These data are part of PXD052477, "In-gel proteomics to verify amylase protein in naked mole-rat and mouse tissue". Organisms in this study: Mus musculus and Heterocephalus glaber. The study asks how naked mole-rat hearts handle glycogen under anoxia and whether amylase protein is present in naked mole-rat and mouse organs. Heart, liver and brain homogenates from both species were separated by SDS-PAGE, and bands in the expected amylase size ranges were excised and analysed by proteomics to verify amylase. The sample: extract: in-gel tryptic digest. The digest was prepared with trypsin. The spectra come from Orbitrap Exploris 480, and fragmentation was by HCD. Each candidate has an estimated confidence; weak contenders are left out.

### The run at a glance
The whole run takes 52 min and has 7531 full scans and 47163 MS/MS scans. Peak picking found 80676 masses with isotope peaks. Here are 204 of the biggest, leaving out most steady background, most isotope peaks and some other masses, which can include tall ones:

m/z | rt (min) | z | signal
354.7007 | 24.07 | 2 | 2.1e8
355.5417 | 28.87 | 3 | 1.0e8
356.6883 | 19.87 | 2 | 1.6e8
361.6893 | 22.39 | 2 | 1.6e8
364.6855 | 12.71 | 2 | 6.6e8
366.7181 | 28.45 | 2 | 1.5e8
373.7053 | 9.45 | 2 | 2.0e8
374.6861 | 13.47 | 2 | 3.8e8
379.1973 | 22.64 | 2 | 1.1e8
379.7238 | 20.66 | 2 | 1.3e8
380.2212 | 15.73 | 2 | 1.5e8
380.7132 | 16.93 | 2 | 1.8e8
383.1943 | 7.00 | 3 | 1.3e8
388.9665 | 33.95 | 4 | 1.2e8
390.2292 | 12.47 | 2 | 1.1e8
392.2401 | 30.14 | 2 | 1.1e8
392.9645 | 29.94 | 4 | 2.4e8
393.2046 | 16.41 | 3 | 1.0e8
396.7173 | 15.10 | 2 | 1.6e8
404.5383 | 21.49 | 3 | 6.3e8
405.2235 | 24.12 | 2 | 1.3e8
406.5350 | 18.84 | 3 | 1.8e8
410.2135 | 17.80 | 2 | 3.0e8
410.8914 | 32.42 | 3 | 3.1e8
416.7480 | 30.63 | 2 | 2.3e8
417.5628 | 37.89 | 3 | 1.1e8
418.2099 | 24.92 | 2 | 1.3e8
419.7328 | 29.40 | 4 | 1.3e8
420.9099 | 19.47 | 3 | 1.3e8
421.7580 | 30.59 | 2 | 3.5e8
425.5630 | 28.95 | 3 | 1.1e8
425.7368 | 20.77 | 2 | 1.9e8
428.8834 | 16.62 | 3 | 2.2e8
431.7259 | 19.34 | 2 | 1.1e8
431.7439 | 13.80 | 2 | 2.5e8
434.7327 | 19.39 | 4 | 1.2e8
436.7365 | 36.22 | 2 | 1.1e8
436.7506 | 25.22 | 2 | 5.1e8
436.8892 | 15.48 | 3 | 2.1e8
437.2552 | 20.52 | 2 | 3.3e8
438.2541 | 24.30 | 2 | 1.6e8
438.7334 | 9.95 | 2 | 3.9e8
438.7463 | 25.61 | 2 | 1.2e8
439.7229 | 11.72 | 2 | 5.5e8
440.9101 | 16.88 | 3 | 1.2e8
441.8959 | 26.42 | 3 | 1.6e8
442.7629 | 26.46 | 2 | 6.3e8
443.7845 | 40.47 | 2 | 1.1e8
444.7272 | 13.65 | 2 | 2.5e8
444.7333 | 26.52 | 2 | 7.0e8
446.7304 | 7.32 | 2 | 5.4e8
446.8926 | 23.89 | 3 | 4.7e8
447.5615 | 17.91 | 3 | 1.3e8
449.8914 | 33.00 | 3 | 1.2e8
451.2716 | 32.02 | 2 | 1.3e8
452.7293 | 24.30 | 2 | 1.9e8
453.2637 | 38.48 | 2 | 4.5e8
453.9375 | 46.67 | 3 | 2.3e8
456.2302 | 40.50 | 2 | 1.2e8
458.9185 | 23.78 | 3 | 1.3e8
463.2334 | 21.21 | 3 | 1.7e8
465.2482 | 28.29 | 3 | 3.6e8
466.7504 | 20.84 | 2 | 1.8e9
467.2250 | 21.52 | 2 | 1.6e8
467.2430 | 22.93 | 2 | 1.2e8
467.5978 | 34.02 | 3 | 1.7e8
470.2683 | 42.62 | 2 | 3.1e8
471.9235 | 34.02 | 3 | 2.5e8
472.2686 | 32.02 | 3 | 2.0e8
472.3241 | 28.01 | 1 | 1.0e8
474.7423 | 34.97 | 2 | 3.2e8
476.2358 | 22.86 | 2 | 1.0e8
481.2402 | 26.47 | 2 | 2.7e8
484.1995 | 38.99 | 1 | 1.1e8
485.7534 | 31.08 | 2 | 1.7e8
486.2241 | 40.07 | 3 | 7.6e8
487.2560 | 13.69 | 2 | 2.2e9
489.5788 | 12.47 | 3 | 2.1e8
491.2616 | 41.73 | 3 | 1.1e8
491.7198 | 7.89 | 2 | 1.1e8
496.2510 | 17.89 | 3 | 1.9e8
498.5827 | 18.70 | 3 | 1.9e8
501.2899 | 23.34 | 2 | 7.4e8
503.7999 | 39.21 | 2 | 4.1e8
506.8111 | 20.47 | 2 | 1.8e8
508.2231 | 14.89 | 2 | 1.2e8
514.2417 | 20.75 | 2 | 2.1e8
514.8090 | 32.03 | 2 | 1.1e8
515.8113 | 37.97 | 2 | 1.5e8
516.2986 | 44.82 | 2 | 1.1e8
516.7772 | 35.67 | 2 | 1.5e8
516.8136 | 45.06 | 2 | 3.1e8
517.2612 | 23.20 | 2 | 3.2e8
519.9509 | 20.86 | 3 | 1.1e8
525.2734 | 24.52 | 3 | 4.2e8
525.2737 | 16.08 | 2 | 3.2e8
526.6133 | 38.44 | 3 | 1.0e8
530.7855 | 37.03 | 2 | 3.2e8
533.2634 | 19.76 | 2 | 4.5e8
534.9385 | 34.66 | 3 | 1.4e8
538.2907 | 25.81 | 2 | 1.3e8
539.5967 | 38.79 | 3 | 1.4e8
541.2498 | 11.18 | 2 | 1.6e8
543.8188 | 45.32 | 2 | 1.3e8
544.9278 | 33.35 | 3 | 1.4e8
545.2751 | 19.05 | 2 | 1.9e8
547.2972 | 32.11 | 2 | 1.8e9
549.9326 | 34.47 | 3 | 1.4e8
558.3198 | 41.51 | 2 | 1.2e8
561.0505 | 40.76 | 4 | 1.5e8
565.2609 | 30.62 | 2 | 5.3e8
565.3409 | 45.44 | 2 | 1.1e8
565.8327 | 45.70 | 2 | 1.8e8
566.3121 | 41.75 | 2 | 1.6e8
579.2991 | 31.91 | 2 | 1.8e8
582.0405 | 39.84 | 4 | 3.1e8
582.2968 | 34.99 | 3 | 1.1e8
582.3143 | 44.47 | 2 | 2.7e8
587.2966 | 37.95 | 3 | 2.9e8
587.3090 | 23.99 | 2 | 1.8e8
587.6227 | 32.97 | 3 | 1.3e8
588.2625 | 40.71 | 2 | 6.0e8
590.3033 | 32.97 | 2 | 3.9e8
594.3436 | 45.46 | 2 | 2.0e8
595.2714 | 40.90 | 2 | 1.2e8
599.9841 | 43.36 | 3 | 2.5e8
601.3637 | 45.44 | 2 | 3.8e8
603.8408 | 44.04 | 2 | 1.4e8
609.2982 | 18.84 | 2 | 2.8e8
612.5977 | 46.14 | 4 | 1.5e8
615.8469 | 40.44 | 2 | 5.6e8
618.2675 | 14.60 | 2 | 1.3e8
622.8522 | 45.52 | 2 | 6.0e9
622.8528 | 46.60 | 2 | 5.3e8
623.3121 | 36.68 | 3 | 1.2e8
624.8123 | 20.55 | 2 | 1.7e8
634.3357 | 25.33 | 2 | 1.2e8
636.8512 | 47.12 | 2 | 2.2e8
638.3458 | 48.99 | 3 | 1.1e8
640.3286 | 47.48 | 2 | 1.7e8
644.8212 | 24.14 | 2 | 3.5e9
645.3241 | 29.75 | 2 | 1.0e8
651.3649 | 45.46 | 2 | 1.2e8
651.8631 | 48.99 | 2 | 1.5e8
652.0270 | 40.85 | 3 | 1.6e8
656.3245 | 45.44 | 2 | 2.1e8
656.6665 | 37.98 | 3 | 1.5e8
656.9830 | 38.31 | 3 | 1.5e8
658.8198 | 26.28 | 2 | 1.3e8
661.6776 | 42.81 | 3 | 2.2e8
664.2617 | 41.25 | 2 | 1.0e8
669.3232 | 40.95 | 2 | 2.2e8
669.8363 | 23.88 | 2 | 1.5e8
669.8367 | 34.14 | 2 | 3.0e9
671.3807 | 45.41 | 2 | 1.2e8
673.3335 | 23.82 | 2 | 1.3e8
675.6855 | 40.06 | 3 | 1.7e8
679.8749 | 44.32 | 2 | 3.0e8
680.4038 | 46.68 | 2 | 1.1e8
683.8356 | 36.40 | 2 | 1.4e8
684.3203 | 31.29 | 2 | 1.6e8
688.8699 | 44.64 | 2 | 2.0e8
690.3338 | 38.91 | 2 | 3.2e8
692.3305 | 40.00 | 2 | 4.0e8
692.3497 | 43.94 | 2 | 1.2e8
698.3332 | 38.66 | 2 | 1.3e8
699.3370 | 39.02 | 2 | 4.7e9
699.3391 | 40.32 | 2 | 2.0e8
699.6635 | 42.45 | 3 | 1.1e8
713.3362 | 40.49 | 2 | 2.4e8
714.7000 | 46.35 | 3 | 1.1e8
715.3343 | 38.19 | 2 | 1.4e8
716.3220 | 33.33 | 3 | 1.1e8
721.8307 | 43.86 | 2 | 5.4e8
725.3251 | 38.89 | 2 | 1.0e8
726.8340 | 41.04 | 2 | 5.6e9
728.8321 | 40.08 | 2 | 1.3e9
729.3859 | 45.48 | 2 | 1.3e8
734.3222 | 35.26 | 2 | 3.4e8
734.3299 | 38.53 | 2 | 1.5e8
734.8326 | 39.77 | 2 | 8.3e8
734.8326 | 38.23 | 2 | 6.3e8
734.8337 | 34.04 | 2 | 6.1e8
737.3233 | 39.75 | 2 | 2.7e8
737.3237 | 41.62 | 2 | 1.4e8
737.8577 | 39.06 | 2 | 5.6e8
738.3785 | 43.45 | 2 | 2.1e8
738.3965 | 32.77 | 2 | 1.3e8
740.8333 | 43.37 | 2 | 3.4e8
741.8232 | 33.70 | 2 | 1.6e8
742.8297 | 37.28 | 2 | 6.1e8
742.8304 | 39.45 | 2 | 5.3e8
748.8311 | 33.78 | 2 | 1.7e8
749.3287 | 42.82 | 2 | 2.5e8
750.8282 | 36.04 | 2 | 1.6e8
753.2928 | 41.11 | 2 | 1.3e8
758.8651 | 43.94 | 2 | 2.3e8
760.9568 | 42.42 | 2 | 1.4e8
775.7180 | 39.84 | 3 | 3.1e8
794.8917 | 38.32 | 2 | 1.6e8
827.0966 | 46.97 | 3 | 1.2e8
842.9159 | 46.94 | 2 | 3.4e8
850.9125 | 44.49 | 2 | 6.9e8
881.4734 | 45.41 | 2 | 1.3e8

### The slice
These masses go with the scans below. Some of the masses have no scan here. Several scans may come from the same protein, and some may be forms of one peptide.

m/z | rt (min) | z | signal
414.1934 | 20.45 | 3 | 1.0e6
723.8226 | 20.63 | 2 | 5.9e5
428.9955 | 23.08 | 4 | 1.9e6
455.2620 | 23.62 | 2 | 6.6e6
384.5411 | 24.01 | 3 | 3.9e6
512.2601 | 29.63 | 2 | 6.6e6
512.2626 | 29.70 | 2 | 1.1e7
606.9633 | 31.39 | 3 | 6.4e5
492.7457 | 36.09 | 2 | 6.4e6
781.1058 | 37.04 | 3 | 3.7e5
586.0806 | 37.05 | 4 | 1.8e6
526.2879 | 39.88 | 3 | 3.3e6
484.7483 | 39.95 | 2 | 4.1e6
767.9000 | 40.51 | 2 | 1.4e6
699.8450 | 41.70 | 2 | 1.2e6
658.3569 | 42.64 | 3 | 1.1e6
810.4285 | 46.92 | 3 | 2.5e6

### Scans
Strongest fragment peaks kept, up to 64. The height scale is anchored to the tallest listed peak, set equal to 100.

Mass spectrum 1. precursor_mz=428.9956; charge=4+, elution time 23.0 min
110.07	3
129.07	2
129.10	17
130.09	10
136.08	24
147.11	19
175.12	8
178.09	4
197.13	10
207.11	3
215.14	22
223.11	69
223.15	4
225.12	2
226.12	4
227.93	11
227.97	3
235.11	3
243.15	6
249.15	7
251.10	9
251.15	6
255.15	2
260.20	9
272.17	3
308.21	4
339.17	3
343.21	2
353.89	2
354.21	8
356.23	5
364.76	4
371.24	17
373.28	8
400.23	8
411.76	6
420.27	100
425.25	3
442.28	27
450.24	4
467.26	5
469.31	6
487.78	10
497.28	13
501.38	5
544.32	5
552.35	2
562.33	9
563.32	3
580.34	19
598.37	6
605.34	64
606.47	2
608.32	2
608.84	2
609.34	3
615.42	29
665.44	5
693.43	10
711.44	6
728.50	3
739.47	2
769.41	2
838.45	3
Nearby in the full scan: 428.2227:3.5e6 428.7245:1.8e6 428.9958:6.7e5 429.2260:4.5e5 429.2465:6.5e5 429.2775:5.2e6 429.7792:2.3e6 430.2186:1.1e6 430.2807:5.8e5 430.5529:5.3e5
What each peak is: 175.12 y1 +R, 272.17 y2 +P, 343.21 y3 +A, 400.23 y4 +G, 497.28 y5 +P, 249.15 y5^2, 251.15 b2 +HL, 487.78 b9^2, 544.32 b10^2 +I, 608.84 b11^2 +E, 255.15 y2-NH3, 608.32 y6-H2O, 223.15 a2, 110.07 H immonium, 609.34 b11^2 isotope
Candidate: HLKPGDRVAIEPGAPR
Match confidence: 0.90
Protein: Sorbitol dehydrogenase (Sord, G5BF71, Heterocephalus glaber)

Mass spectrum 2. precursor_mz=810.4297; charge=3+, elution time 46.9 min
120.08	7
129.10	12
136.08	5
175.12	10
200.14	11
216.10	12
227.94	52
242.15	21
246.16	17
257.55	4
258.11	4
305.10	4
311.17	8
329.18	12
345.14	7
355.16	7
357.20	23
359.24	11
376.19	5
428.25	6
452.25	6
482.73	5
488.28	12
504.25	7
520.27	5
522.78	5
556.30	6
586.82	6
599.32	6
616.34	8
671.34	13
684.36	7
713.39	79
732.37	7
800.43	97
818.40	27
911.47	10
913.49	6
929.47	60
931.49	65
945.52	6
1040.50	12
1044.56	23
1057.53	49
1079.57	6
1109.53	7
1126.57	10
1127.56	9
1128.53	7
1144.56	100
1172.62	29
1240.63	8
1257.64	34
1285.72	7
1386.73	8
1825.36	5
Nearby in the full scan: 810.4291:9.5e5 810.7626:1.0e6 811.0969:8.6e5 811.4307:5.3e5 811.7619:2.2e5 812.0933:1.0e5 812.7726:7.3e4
What each peak is: 175.12 y1 +R, 246.16 y2 +A, 359.24 y3 +I, 488.28 y4 +E, 616.34 y5 +Q, 713.39 y6 +P, 357.20 y6^2, 800.43 y7 +S, 929.47 y8 +E, 1057.53 y9 +Q, 1144.56 y10 +S, 1257.64 y11 +I, 200.14 b2 +AK, 329.18 b3 +E, 428.25 b4 +V, 556.30 b6 +GA, 671.34 b7 +D, 818.40 b8 +F, 931.49 b9 +I, 1044.56 b10 +L, 522.78 b10^2, 1172.62 b11 +Q, 586.82 b11^2, 1285.72 b12 +I, 599.32 y5-NH3, 911.47 y8-H2O, 1040.50 y9-NH3, 520.27 y9-H2O^2, 1126.57 y10-H2O, 1240.63 y11-NH3, 684.36 y12-H2O^2, 311.17 b3-H2O, 913.49 b9-H2O, 216.10 int SQ, 242.15 int LQ, 258.11 int QE, 345.14 int SQE, 355.16 int PQE, 376.19 int DFI, 120.08 F immonium
Candidate: AKEVGADFILQISQESPQEIAR
Match confidence: 0.99
Protein: Sorbitol dehydrogenase (Sord, G5BF71, Heterocephalus glaber)

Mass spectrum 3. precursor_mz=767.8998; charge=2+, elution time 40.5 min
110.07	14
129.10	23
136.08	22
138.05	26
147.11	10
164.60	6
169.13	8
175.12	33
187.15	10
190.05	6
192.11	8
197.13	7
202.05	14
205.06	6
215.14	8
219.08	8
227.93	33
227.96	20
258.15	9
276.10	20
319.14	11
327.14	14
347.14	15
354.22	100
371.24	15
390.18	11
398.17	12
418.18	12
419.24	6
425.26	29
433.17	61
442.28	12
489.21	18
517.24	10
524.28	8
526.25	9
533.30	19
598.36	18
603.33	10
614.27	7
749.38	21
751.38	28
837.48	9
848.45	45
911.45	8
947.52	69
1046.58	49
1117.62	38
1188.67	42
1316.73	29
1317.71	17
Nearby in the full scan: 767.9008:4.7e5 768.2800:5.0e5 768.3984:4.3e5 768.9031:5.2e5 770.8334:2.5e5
What each peak is: 175.12 y1 +R, 533.30 y5, 749.38 y7 +TD, 848.45 y8 +V, 947.52 y9 +V, 1046.58 y10 +V, 1117.62 y11 +A, 1188.67 y12 +A, 1316.73 y14 +GA, 219.08 b2 +AM[Oxidation], 276.10 b3 +G, 347.14 b4 +A, 418.18 b5 +A, 489.21 b6 +A, 524.28 b7-CH4SO, 319.14 a4, 390.18 a5, 205.06 int M[Oxidation]G
Candidate: AM[Oxidation]GAAAVVVTDLSASR
Match confidence: 0.99
Protein: Sorbitol dehydrogenase (Sord, G5BF71, Heterocephalus glaber)

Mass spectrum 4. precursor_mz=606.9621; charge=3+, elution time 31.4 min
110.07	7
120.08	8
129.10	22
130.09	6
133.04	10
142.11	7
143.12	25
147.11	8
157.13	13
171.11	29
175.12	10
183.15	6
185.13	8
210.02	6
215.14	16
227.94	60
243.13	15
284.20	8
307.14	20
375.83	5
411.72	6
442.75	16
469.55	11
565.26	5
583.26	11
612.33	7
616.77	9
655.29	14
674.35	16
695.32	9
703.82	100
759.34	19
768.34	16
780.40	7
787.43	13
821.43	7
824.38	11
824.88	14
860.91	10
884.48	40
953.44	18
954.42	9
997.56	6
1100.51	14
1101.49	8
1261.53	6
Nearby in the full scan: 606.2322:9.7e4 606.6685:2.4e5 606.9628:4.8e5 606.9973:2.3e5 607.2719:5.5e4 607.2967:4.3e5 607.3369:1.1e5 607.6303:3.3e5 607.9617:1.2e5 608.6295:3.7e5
What each peak is: 147.11 y1 +K, 307.14 y2 +C[Carbamidomethyl], 583.26 y4 +EF, 655.29 y11^2, 703.82 y12^2 +P, 768.34 y13^2 +E, 824.88 y14^2 +I, 171.11 b2 +VA, 284.20 b3 +I, 129.10 y1-H2O, 130.09 y1-NH3, 759.34 y13-H2O^2, 143.12 a2, 157.13 int AI-CO, 185.13 int AI, 215.14 int IE-CO, 243.13 int IE, 120.08 F immonium, 133.04 C(cam) immonium
Candidate: VAIEPGAPRETDEFC[Carbamidomethyl]K
Match confidence: 0.90
Protein: Sorbitol dehydrogenase (Sord, G5BF71, Heterocephalus glaber)

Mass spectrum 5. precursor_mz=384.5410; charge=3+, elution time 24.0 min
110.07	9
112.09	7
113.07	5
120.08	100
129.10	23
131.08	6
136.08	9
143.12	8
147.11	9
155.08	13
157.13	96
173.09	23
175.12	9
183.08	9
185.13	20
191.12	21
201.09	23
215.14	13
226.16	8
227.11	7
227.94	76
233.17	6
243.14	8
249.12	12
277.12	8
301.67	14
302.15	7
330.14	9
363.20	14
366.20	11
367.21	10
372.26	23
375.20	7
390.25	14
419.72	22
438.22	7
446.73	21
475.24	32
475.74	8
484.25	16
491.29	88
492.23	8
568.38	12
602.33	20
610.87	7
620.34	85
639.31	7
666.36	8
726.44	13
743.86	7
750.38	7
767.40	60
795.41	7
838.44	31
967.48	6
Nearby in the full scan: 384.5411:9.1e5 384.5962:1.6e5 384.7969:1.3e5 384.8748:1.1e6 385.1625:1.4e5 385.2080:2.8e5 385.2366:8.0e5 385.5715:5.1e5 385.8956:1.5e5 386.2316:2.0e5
What each peak is: 147.11 y1 +K, 390.25 y3 +SR, 491.29 y4 +T, 620.34 y5 +E, 767.40 y6 +F, 838.44 y7 +A, 419.72 y7^2, 967.48 y8 +E, 484.25 y8^2, 185.13 b2 +AL, 129.10 y1-H2O, 602.33 y5-H2O, 301.67 y5-H2O^2, 750.38 y6-NH3, 375.20 y6-H2O^2, 475.24 y8-H2O^2, 475.74 y8-NH3^2, 157.13 a2, 173.09 int EA-CO, 183.08 int EA-H2O, 201.09 int EA, 215.14 int LE-CO, 243.14 int LE, 249.12 int FE-CO, 277.12 int FE, 112.09 R-NH3 immonium, 120.08 F immonium
Candidate: ALEAFETSRK
Match confidence: 0.99
Protein: Sorbitol dehydrogenase (Sord, G5BF71, Heterocephalus glaber)

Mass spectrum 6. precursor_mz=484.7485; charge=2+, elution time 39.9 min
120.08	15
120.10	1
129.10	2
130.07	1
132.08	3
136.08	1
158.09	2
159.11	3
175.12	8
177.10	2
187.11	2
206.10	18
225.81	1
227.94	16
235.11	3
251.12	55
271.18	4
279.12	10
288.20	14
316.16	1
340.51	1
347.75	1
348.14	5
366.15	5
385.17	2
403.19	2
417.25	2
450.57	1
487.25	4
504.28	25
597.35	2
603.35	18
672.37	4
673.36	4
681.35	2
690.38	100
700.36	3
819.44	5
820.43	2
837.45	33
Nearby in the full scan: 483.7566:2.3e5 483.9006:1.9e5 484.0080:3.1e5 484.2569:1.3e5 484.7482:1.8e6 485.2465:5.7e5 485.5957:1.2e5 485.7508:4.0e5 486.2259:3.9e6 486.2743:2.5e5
What each peak is: 175.12 y1 +R, 288.20 y2 +L, 417.25 y3 +E, 504.28 y4 +S, 603.35 y5 +V, 690.38 y6 +S, 837.45 y7 +F, 279.12 b2 +MF, 366.15 b3 +S, 158.09 y1-NH3, 271.18 y2-NH3, 487.25 y4-NH3, 672.37 y6-H2O, 673.36 y6-NH3, 819.44 y7-H2O, 820.43 y7-NH3, 348.14 b3-H2O, 251.12 a2, 159.11 int SV-CO, 187.11 int SV, 235.11 int FS, 120.08 F immonium
Candidate: MFSVSELR
Match confidence: 0.99
Protein: Cytochrome P450 1A (LOC101707509, A0AAX6QKG7, Heterocephalus glaber)

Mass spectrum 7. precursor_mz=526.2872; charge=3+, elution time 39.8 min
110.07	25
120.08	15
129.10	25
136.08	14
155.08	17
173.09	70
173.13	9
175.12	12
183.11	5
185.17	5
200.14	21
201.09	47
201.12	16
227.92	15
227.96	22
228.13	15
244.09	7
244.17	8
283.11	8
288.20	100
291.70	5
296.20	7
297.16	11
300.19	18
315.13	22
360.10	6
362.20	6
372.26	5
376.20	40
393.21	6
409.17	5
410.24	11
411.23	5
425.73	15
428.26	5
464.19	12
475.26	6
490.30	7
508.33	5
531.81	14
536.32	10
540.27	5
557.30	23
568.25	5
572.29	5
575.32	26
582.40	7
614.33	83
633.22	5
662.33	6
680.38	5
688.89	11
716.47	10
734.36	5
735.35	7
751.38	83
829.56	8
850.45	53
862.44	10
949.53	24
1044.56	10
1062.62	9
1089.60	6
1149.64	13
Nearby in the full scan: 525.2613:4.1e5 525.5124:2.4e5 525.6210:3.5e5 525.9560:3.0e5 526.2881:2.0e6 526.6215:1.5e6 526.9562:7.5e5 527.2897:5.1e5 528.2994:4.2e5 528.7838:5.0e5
What each peak is: 175.12 y1 +R, 288.20 y2 +L, 557.30 y5 +PGD, 614.33 y6 +G, 751.38 y7 +H, 376.20 y7^2, 850.45 y8 +V, 425.73 y8^2, 949.53 y9 +V, 475.26 y9^2, 531.81 y10^2 +L, 1149.64 y11 +S, 575.32 y11^2, 688.89 y13^2 +NL, 201.09 b2 +AE, 315.13 b3 +N, 734.36 y7-NH3, 680.38 y13-NH3^2, 173.09 a2, 155.08 int GP, 173.13 int LS-CO, 183.11 int LS-H2O, 200.14 int NL-CO, 201.12 int LS, 228.13 int NL, 244.09 int EN, 300.19 int SLV, 110.07 H immonium
Candidate: AENLSLVVHGPGDLR
Match confidence: 0.99
Protein: Sorbitol dehydrogenase (Sord, G5BF71, Heterocephalus glaber)

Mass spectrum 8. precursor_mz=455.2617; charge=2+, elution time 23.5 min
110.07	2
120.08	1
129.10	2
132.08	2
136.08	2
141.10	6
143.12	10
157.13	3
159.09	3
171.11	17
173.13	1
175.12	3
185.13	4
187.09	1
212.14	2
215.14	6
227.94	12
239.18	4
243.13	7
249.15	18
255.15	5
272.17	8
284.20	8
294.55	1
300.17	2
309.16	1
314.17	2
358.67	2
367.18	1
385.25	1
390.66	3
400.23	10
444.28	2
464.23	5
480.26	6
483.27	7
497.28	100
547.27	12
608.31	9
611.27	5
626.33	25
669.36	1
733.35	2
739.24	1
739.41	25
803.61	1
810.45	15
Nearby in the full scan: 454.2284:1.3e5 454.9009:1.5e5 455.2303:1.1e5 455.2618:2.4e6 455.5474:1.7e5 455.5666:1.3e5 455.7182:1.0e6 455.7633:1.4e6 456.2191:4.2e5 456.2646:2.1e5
Relative to scan 1, the neutral mass is about 803.44 Da lighter. The peaks in common include scan 1's y1, y2, y4, y5 and y5^2.
What each peak is: 175.12 y1 +R, 272.17 y2 +P, 400.23 y4 +GA, 497.28 y5 +P, 249.15 y5^2, 626.33 y6 +E, 739.41 y7 +I, 810.45 y8 +A, 171.11 b2 +VA, 284.20 b3 +I, 255.15 y2-NH3, 480.26 y5-NH3, 608.31 y6-H2O, 143.12 a2, 157.13 int AI-CO, 185.13 int AI, 215.14 int IE-CO, 243.13 int IE, 314.17 int AIE
Candidate: VAIEPGAPR
Match confidence: 0.99
Protein: Sorbitol dehydrogenase (Sord, G5BF71, Heterocephalus glaber)

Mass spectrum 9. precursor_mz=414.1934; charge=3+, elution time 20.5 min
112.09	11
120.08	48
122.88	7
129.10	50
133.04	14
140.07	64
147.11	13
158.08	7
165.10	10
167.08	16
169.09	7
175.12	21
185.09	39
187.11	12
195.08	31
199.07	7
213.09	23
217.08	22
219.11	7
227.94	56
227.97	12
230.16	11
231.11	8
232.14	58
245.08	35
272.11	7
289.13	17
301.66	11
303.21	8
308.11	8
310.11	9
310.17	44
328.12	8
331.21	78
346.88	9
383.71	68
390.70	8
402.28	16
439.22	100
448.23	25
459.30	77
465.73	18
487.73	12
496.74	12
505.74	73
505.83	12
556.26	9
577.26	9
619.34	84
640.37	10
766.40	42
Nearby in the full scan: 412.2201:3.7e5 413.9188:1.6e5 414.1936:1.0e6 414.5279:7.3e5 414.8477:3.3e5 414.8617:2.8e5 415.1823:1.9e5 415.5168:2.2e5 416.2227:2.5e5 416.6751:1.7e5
What each peak is: 175.12 y1 +R, 232.14 y2 +G, 331.21 y3 +V, 459.30 y4 +K, 230.16 y4^2, 619.34 y5 +C[Carbamidomethyl], 310.17 y5^2, 766.40 y6 +F, 383.71 y6^2, 448.23 y7^2 +E, 505.74 y8^2 +D, 556.26 y9^2 +T, 301.66 y5-NH3^2, 439.22 y7-H2O^2, 496.74 y8-H2O^2, 213.09 b2-H2O, 199.07 int TD-H2O, 217.08 int TD, 245.08 int DE, 289.13 int C[Carbamidomethyl]K, 308.11 int FC[Carbamidomethyl], 112.09 R-NH3 immonium, 120.08 F immonium, 133.04 C(cam) immonium
Candidate: ETDEFC[Carbamidomethyl]KVGR
Match confidence: 0.99
Protein: Sorbitol dehydrogenase (Sord, G5BF71, Heterocephalus glaber)

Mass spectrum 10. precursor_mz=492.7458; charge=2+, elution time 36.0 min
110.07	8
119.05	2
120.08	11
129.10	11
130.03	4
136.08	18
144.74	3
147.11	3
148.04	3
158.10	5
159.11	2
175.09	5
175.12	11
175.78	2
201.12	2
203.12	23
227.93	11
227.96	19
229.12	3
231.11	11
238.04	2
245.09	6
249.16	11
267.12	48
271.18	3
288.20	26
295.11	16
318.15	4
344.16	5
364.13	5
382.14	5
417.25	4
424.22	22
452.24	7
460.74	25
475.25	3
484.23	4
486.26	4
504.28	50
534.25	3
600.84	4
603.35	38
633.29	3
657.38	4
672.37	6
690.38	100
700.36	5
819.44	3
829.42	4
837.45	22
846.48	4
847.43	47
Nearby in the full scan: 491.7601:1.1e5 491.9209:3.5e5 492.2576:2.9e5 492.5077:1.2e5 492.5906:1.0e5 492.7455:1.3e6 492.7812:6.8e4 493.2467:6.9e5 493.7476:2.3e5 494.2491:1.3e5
Relative to scan 6, the neutral mass is about 15.99 Da heavier. The peaks in common include that scan's y1, y2, y3, y4, y5, y6 and y7. Moved by the same mass: that scan's b2 to 295.11, b3 to 382.14.
What each peak is: 175.12 y1 +R, 288.20 y2 +L, 417.25 y3 +E, 504.28 y4 +S, 603.35 y5 +V, 690.38 y6 +S, 837.45 y7 +F, 295.11 b2 +M[Oxidation]F, 382.14 b3 +S, 158.10 y1-NH3, 271.18 y2-NH3, 486.26 y4-H2O, 672.37 y6-H2O, 819.44 y7-H2O, 231.11 b2-CH4SO, 318.15 b3-CH4SO, 364.13 b3-H2O, 267.12 a2, 460.74 p-CH4SO^2, 484.23 p-NH3^2, 120.08 F immonium
Candidate: M[Oxidation]FSVSELR
Match confidence: 0.99
Protein: Cytochrome P450 1A (LOC101707509, A0AAX6QKG7, Heterocephalus glaber)

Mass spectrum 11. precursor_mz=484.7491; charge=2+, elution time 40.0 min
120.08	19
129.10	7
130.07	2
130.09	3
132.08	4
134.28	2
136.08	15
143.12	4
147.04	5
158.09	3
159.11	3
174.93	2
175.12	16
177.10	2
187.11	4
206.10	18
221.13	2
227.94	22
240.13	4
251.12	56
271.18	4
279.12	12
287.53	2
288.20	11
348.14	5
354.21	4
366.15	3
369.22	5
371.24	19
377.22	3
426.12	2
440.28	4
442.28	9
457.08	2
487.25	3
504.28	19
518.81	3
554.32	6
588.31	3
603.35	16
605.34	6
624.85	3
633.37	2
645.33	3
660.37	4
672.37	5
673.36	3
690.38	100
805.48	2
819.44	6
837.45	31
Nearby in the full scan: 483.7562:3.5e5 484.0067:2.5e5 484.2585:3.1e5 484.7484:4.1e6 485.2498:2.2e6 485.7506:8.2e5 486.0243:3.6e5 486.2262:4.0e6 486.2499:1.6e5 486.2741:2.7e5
The same precursor as scan 6 and at about the same time. Recurring here: that scan's b2, b3, y1, y2, y4, y5, y6 and y7.
What each peak is: 175.12 y1 +R, 288.20 y2 +L, 504.28 y4 +SE, 603.35 y5 +V, 690.38 y6 +S, 837.45 y7 +F, 279.12 b2 +MF, 366.15 b3 +S, 158.09 y1-NH3, 271.18 y2-NH3, 487.25 y4-NH3, 672.37 y6-H2O, 673.36 y6-NH3, 819.44 y7-H2O, 348.14 b3-H2O, 251.12 a2, 159.11 int SV-CO, 187.11 int SV, 120.08 F immonium
Candidate: MFSVSELR
Match confidence: 0.99
Protein: Cytochrome P450 1A (LOC101707509, A0AAX6QKG7, Heterocephalus glaber)

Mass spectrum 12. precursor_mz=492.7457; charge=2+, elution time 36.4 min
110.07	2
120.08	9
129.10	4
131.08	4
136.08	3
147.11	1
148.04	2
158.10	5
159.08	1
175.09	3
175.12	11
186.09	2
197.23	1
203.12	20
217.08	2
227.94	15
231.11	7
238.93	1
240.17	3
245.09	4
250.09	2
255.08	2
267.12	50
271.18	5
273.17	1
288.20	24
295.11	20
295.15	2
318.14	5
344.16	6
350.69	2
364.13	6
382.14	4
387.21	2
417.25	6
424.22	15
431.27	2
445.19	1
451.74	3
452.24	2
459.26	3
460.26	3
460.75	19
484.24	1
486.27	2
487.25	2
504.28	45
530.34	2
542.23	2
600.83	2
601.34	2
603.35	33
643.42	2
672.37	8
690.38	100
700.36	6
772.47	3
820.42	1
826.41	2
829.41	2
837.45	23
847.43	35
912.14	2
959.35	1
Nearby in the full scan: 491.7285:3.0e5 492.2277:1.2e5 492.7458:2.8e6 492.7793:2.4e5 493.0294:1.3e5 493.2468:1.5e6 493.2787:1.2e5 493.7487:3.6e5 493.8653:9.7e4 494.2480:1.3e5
The same precursor as scan 10 and at about the same time. Shared peaks include that scan's b3, y1, y2, y3, y4, y5, y6 and y7.
What each peak is: 175.12 y1 +R, 288.20 y2 +L, 417.25 y3 +E, 504.28 y4 +S, 603.35 y5 +V, 690.38 y6 +S, 837.45 y7 +F, 295.11 b2 +M[Oxidation]F, 382.14 b3 +S, 271.18 y2-NH3, 486.27 y4-H2O, 487.25 y4-NH3, 672.37 y6-H2O, 820.42 y7-NH3, 231.11 b2-CH4SO, 318.14 b3-CH4SO, 364.13 b3-H2O, 267.12 a2, 460.75 p-CH4SO^2, 217.08 int SE, 120.08 F immonium
Candidate: M[Oxidation]FSVSELR
Match confidence: 0.99
Protein: Cytochrome P450 1A (LOC101707509, A0AAX6QKG7, Heterocephalus glaber)
Likely co-fragmented peptide: TGILRGGPESEVEIVKGAR, 4+, precursor 492.78. Ions: 159.08 b2, 431.27 y4, 530.34 y5, 643.42 y6, 772.47 y7

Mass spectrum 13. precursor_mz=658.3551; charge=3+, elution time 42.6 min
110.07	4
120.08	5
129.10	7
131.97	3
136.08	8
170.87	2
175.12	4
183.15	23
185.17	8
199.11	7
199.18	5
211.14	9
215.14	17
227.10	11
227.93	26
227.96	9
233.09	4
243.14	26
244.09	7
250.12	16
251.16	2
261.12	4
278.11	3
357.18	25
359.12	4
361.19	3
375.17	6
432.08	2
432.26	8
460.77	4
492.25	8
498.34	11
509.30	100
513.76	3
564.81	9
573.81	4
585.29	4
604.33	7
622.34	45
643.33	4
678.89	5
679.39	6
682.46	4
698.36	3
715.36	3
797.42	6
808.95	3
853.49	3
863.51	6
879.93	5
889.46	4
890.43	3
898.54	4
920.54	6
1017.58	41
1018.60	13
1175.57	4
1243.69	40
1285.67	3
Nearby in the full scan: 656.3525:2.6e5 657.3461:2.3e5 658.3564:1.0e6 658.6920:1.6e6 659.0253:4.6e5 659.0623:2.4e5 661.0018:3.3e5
What each peak is: 175.12 y1 +R, 863.51 y7, 432.26 y7^2, 920.54 y8 +G, 460.77 y8^2, 1017.58 y9 +P, 509.30 y9^2, 573.81 y10^2 +E, 1243.69 y11 +P, 622.34 y11^2, 678.89 y12^2 +I, 808.95 y14^2 +YP, 243.14 b2 +LE, 357.18 b3 +N, 564.81 y10-H2O^2, 215.14 a2, 183.15 int PI-CO, 199.11 int PE-CO, 211.14 int PI, 227.10 int PE, 244.09 int EN, 250.12 int NY-CO, 261.12 int YP, 278.11 int NY, 375.17 int NYP, 110.07 H immonium, 136.08 Y immonium
Candidate: LENYPIPEPGPHEVLLR
Match confidence: 0.99
Protein: Sorbitol dehydrogenase (Sord, G5BF71, Heterocephalus glaber)

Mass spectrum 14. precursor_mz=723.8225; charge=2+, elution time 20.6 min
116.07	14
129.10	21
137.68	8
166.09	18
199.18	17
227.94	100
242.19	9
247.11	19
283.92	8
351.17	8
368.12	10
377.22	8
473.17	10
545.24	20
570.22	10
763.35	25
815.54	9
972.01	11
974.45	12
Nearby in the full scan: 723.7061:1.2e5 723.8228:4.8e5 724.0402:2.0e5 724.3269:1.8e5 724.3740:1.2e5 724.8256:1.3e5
What each peak is: 116.07 y1 +P, 247.11 b2 +VM[Oxidation], 763.35 b6, 974.45 b8 +PN, 545.24 b9^2 +D, 570.22 y5-NH3
Candidate: VM[Oxidation]LKC[Carbamidomethyl]DPNDQNP
Match confidence: 0.85
Other possibilities: another sequence or form [0.15]
Protein: Sorbitol dehydrogenase (Sord, G5BF71, Heterocephalus glaber)

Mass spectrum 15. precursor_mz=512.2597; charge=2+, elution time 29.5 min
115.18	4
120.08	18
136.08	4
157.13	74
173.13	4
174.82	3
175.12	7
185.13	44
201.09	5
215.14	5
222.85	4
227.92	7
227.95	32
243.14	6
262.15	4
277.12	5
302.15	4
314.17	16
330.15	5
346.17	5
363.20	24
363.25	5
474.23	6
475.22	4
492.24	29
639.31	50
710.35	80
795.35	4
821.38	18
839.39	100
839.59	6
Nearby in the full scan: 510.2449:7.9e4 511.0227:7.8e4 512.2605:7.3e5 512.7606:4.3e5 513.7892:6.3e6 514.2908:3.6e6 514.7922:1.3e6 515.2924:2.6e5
Compared with scan 5, this peptide measures about 128.10 Da lighter. Shared peaks include that scan's b2. Moved by the same mass: scan 5's y3 to 262.15 (y2 here), y4 to 363.20 (y3 here), y5 to 492.24 (y4 here), y6 to 639.31 (y5 here), y7 to 710.35 (y6 here).
What each peak is: 175.12 y1 +R, 262.15 y2 +S, 363.20 y3 +T, 492.24 y4 +E, 639.31 y5 +F, 710.35 y6 +A, 839.39 y7 +E, 185.13 b2 +AL, 314.17 b3 +E, 346.17 y3-NH3, 474.23 y4-H2O, 475.22 y4-NH3, 821.38 y7-H2O, 157.13 a2, 201.09 int EA, 215.14 int LE-CO, 243.14 int LE, 277.12 int FE, 120.08 F immonium
Candidate: ALEAFETSR
Match confidence: 0.99
Protein: Sorbitol dehydrogenase (Sord, G5BF71, Heterocephalus glaber)

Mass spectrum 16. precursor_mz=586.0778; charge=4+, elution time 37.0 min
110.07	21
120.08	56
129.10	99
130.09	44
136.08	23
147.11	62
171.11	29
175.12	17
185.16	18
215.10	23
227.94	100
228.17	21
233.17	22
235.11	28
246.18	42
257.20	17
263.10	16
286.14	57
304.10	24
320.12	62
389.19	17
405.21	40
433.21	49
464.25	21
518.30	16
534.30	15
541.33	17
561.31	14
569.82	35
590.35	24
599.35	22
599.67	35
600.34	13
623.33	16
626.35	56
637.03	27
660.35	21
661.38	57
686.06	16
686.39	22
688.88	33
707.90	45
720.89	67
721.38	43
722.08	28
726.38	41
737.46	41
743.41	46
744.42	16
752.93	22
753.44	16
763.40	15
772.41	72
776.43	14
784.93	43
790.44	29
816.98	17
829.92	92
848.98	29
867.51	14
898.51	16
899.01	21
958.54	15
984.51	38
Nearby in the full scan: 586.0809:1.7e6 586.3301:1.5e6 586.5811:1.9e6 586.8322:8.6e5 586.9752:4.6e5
What each peak is: 147.11 y1 +K, 246.18 y2 +V, 590.35 y6, 661.38 y7 +A, 790.44 y8 +E, 464.25 y9^2 +H, 984.51 y10 +G, 720.89 y14^2, 784.93 y15^2 +K, 848.98 y16^2 +K, 898.51 y17^2 +V, 599.35 y17^3, 637.03 y18^3 +I, 686.06 y19^3 +F, 743.41 y21^3 +GD, 171.11 b2 +IG, 286.14 b3 +D, 433.21 b4 +F, 707.90 b13^2, 776.43 b14^2 +H, 129.10 y1-H2O, 130.09 y1-NH3, 228.17 y2-H2O, 772.41 y8-H2O, 688.88 y14-CH4SO^2, 752.93 y15-CH4SO^2, 816.98 y16-CH4SO^2, 235.11 int DF-CO, 257.20 int KK, 263.10 int DF, 320.12 int GDF, 110.07 H immonium, 120.08 F immonium, 686.39 y19^3 isotope, 899.01 y17^2 isotope
Candidate: IGDFIVKKPM[Oxidation]VLGHEASGTVVK
Match confidence: 0.99
Protein: Sorbitol dehydrogenase (Sord, G5BF71, Heterocephalus glaber)

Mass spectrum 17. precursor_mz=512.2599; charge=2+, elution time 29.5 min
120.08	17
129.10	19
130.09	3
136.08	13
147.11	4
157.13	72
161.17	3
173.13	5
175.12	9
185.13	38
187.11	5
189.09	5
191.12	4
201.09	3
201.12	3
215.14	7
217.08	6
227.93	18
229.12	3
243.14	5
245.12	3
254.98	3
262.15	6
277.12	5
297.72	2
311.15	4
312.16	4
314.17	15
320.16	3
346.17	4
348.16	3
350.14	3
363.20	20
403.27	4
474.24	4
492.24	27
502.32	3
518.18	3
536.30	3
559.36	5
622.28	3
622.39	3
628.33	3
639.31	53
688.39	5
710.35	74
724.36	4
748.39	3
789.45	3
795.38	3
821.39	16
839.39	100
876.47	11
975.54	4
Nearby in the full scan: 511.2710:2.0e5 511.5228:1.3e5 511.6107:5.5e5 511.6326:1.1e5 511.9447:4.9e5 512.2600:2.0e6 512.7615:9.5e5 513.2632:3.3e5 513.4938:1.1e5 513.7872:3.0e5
The same precursor as scan 15 and at about the same time. Recurring here: scan 15's b3, y1, y2, y3, y4, y5, y6 and y7.
What each peak is: 175.12 y1 +R, 262.15 y2 +S, 363.20 y3 +T, 492.24 y4 +E, 639.31 y5 +F, 320.16 y5^2, 710.35 y6 +A, 839.39 y7 +E, 185.13 b2 +AL, 314.17 b3 +E, 245.12 y2-NH3, 346.17 y3-NH3, 474.24 y4-H2O, 311.15 y5-H2O^2, 821.39 y7-H2O, 157.13 a2, 189.09 int TS, 201.09 int EA, 215.14 int LE-CO, 243.14 int LE, 277.12 int FE, 348.16 int EAF, 120.08 F immonium
Candidate: ALEAFETSR
Match confidence: 0.99
Protein: Sorbitol dehydrogenase (Sord, G5BF71, Heterocephalus glaber)

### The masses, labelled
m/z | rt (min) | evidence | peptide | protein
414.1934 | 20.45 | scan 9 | ETDEFC[Carbamidomethyl]KVGR | Sord
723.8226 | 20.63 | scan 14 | VM[Oxidation]LKC[Carbamidomethyl]DPNDQNP | Sord
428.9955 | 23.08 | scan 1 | HLKPGDRVAIEPGAPR | Sord
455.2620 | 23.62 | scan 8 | VAIEPGAPR | Sord
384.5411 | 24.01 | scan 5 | ALEAFETSRK | Sord
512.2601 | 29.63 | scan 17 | ALEAFETSR | Sord
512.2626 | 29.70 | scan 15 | ALEAFETSR | Sord
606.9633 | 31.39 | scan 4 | VAIEPGAPRETDEFC[Carbamidomethyl]K | Sord
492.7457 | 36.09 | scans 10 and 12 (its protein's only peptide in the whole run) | M[Oxidation]FSVSELR | Cytochrome P450 1A (A0AAX6QKG7) (rests on one peptide)
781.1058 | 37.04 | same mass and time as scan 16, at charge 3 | IGDFIVKKPM[Oxidation]VLGHEASGTVVK | Sord
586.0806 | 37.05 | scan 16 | IGDFIVKKPM[Oxidation]VLGHEASGTVVK | Sord
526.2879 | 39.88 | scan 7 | AENLSLVVHGPGDLR | Sord
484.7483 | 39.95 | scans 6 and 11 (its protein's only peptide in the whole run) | MFSVSELR | Cytochrome P450 1A (A0AAX6QKG7) (rests on one peptide)
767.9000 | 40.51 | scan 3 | AM[Oxidation]GAAAVVVTDLSASR | Sord
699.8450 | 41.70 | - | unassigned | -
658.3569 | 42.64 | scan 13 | LENYPIPEPGPHEVLLR | Sord
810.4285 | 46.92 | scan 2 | AKEVGADFILQISQESPQEIAR | Sord

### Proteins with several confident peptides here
- Scans 1, 2, 3, 4, 5, 7, 8, 9, 13, 14, 15, 16 and 17: 12 peptides of Sorbitol dehydrogenase (Sord, G5BF71, Heterocephalus glaber). These scans cover residues 7-38, 57-78, 85-110, 194-209, 213-234, 331-340 and 346-357 of its 357 residues.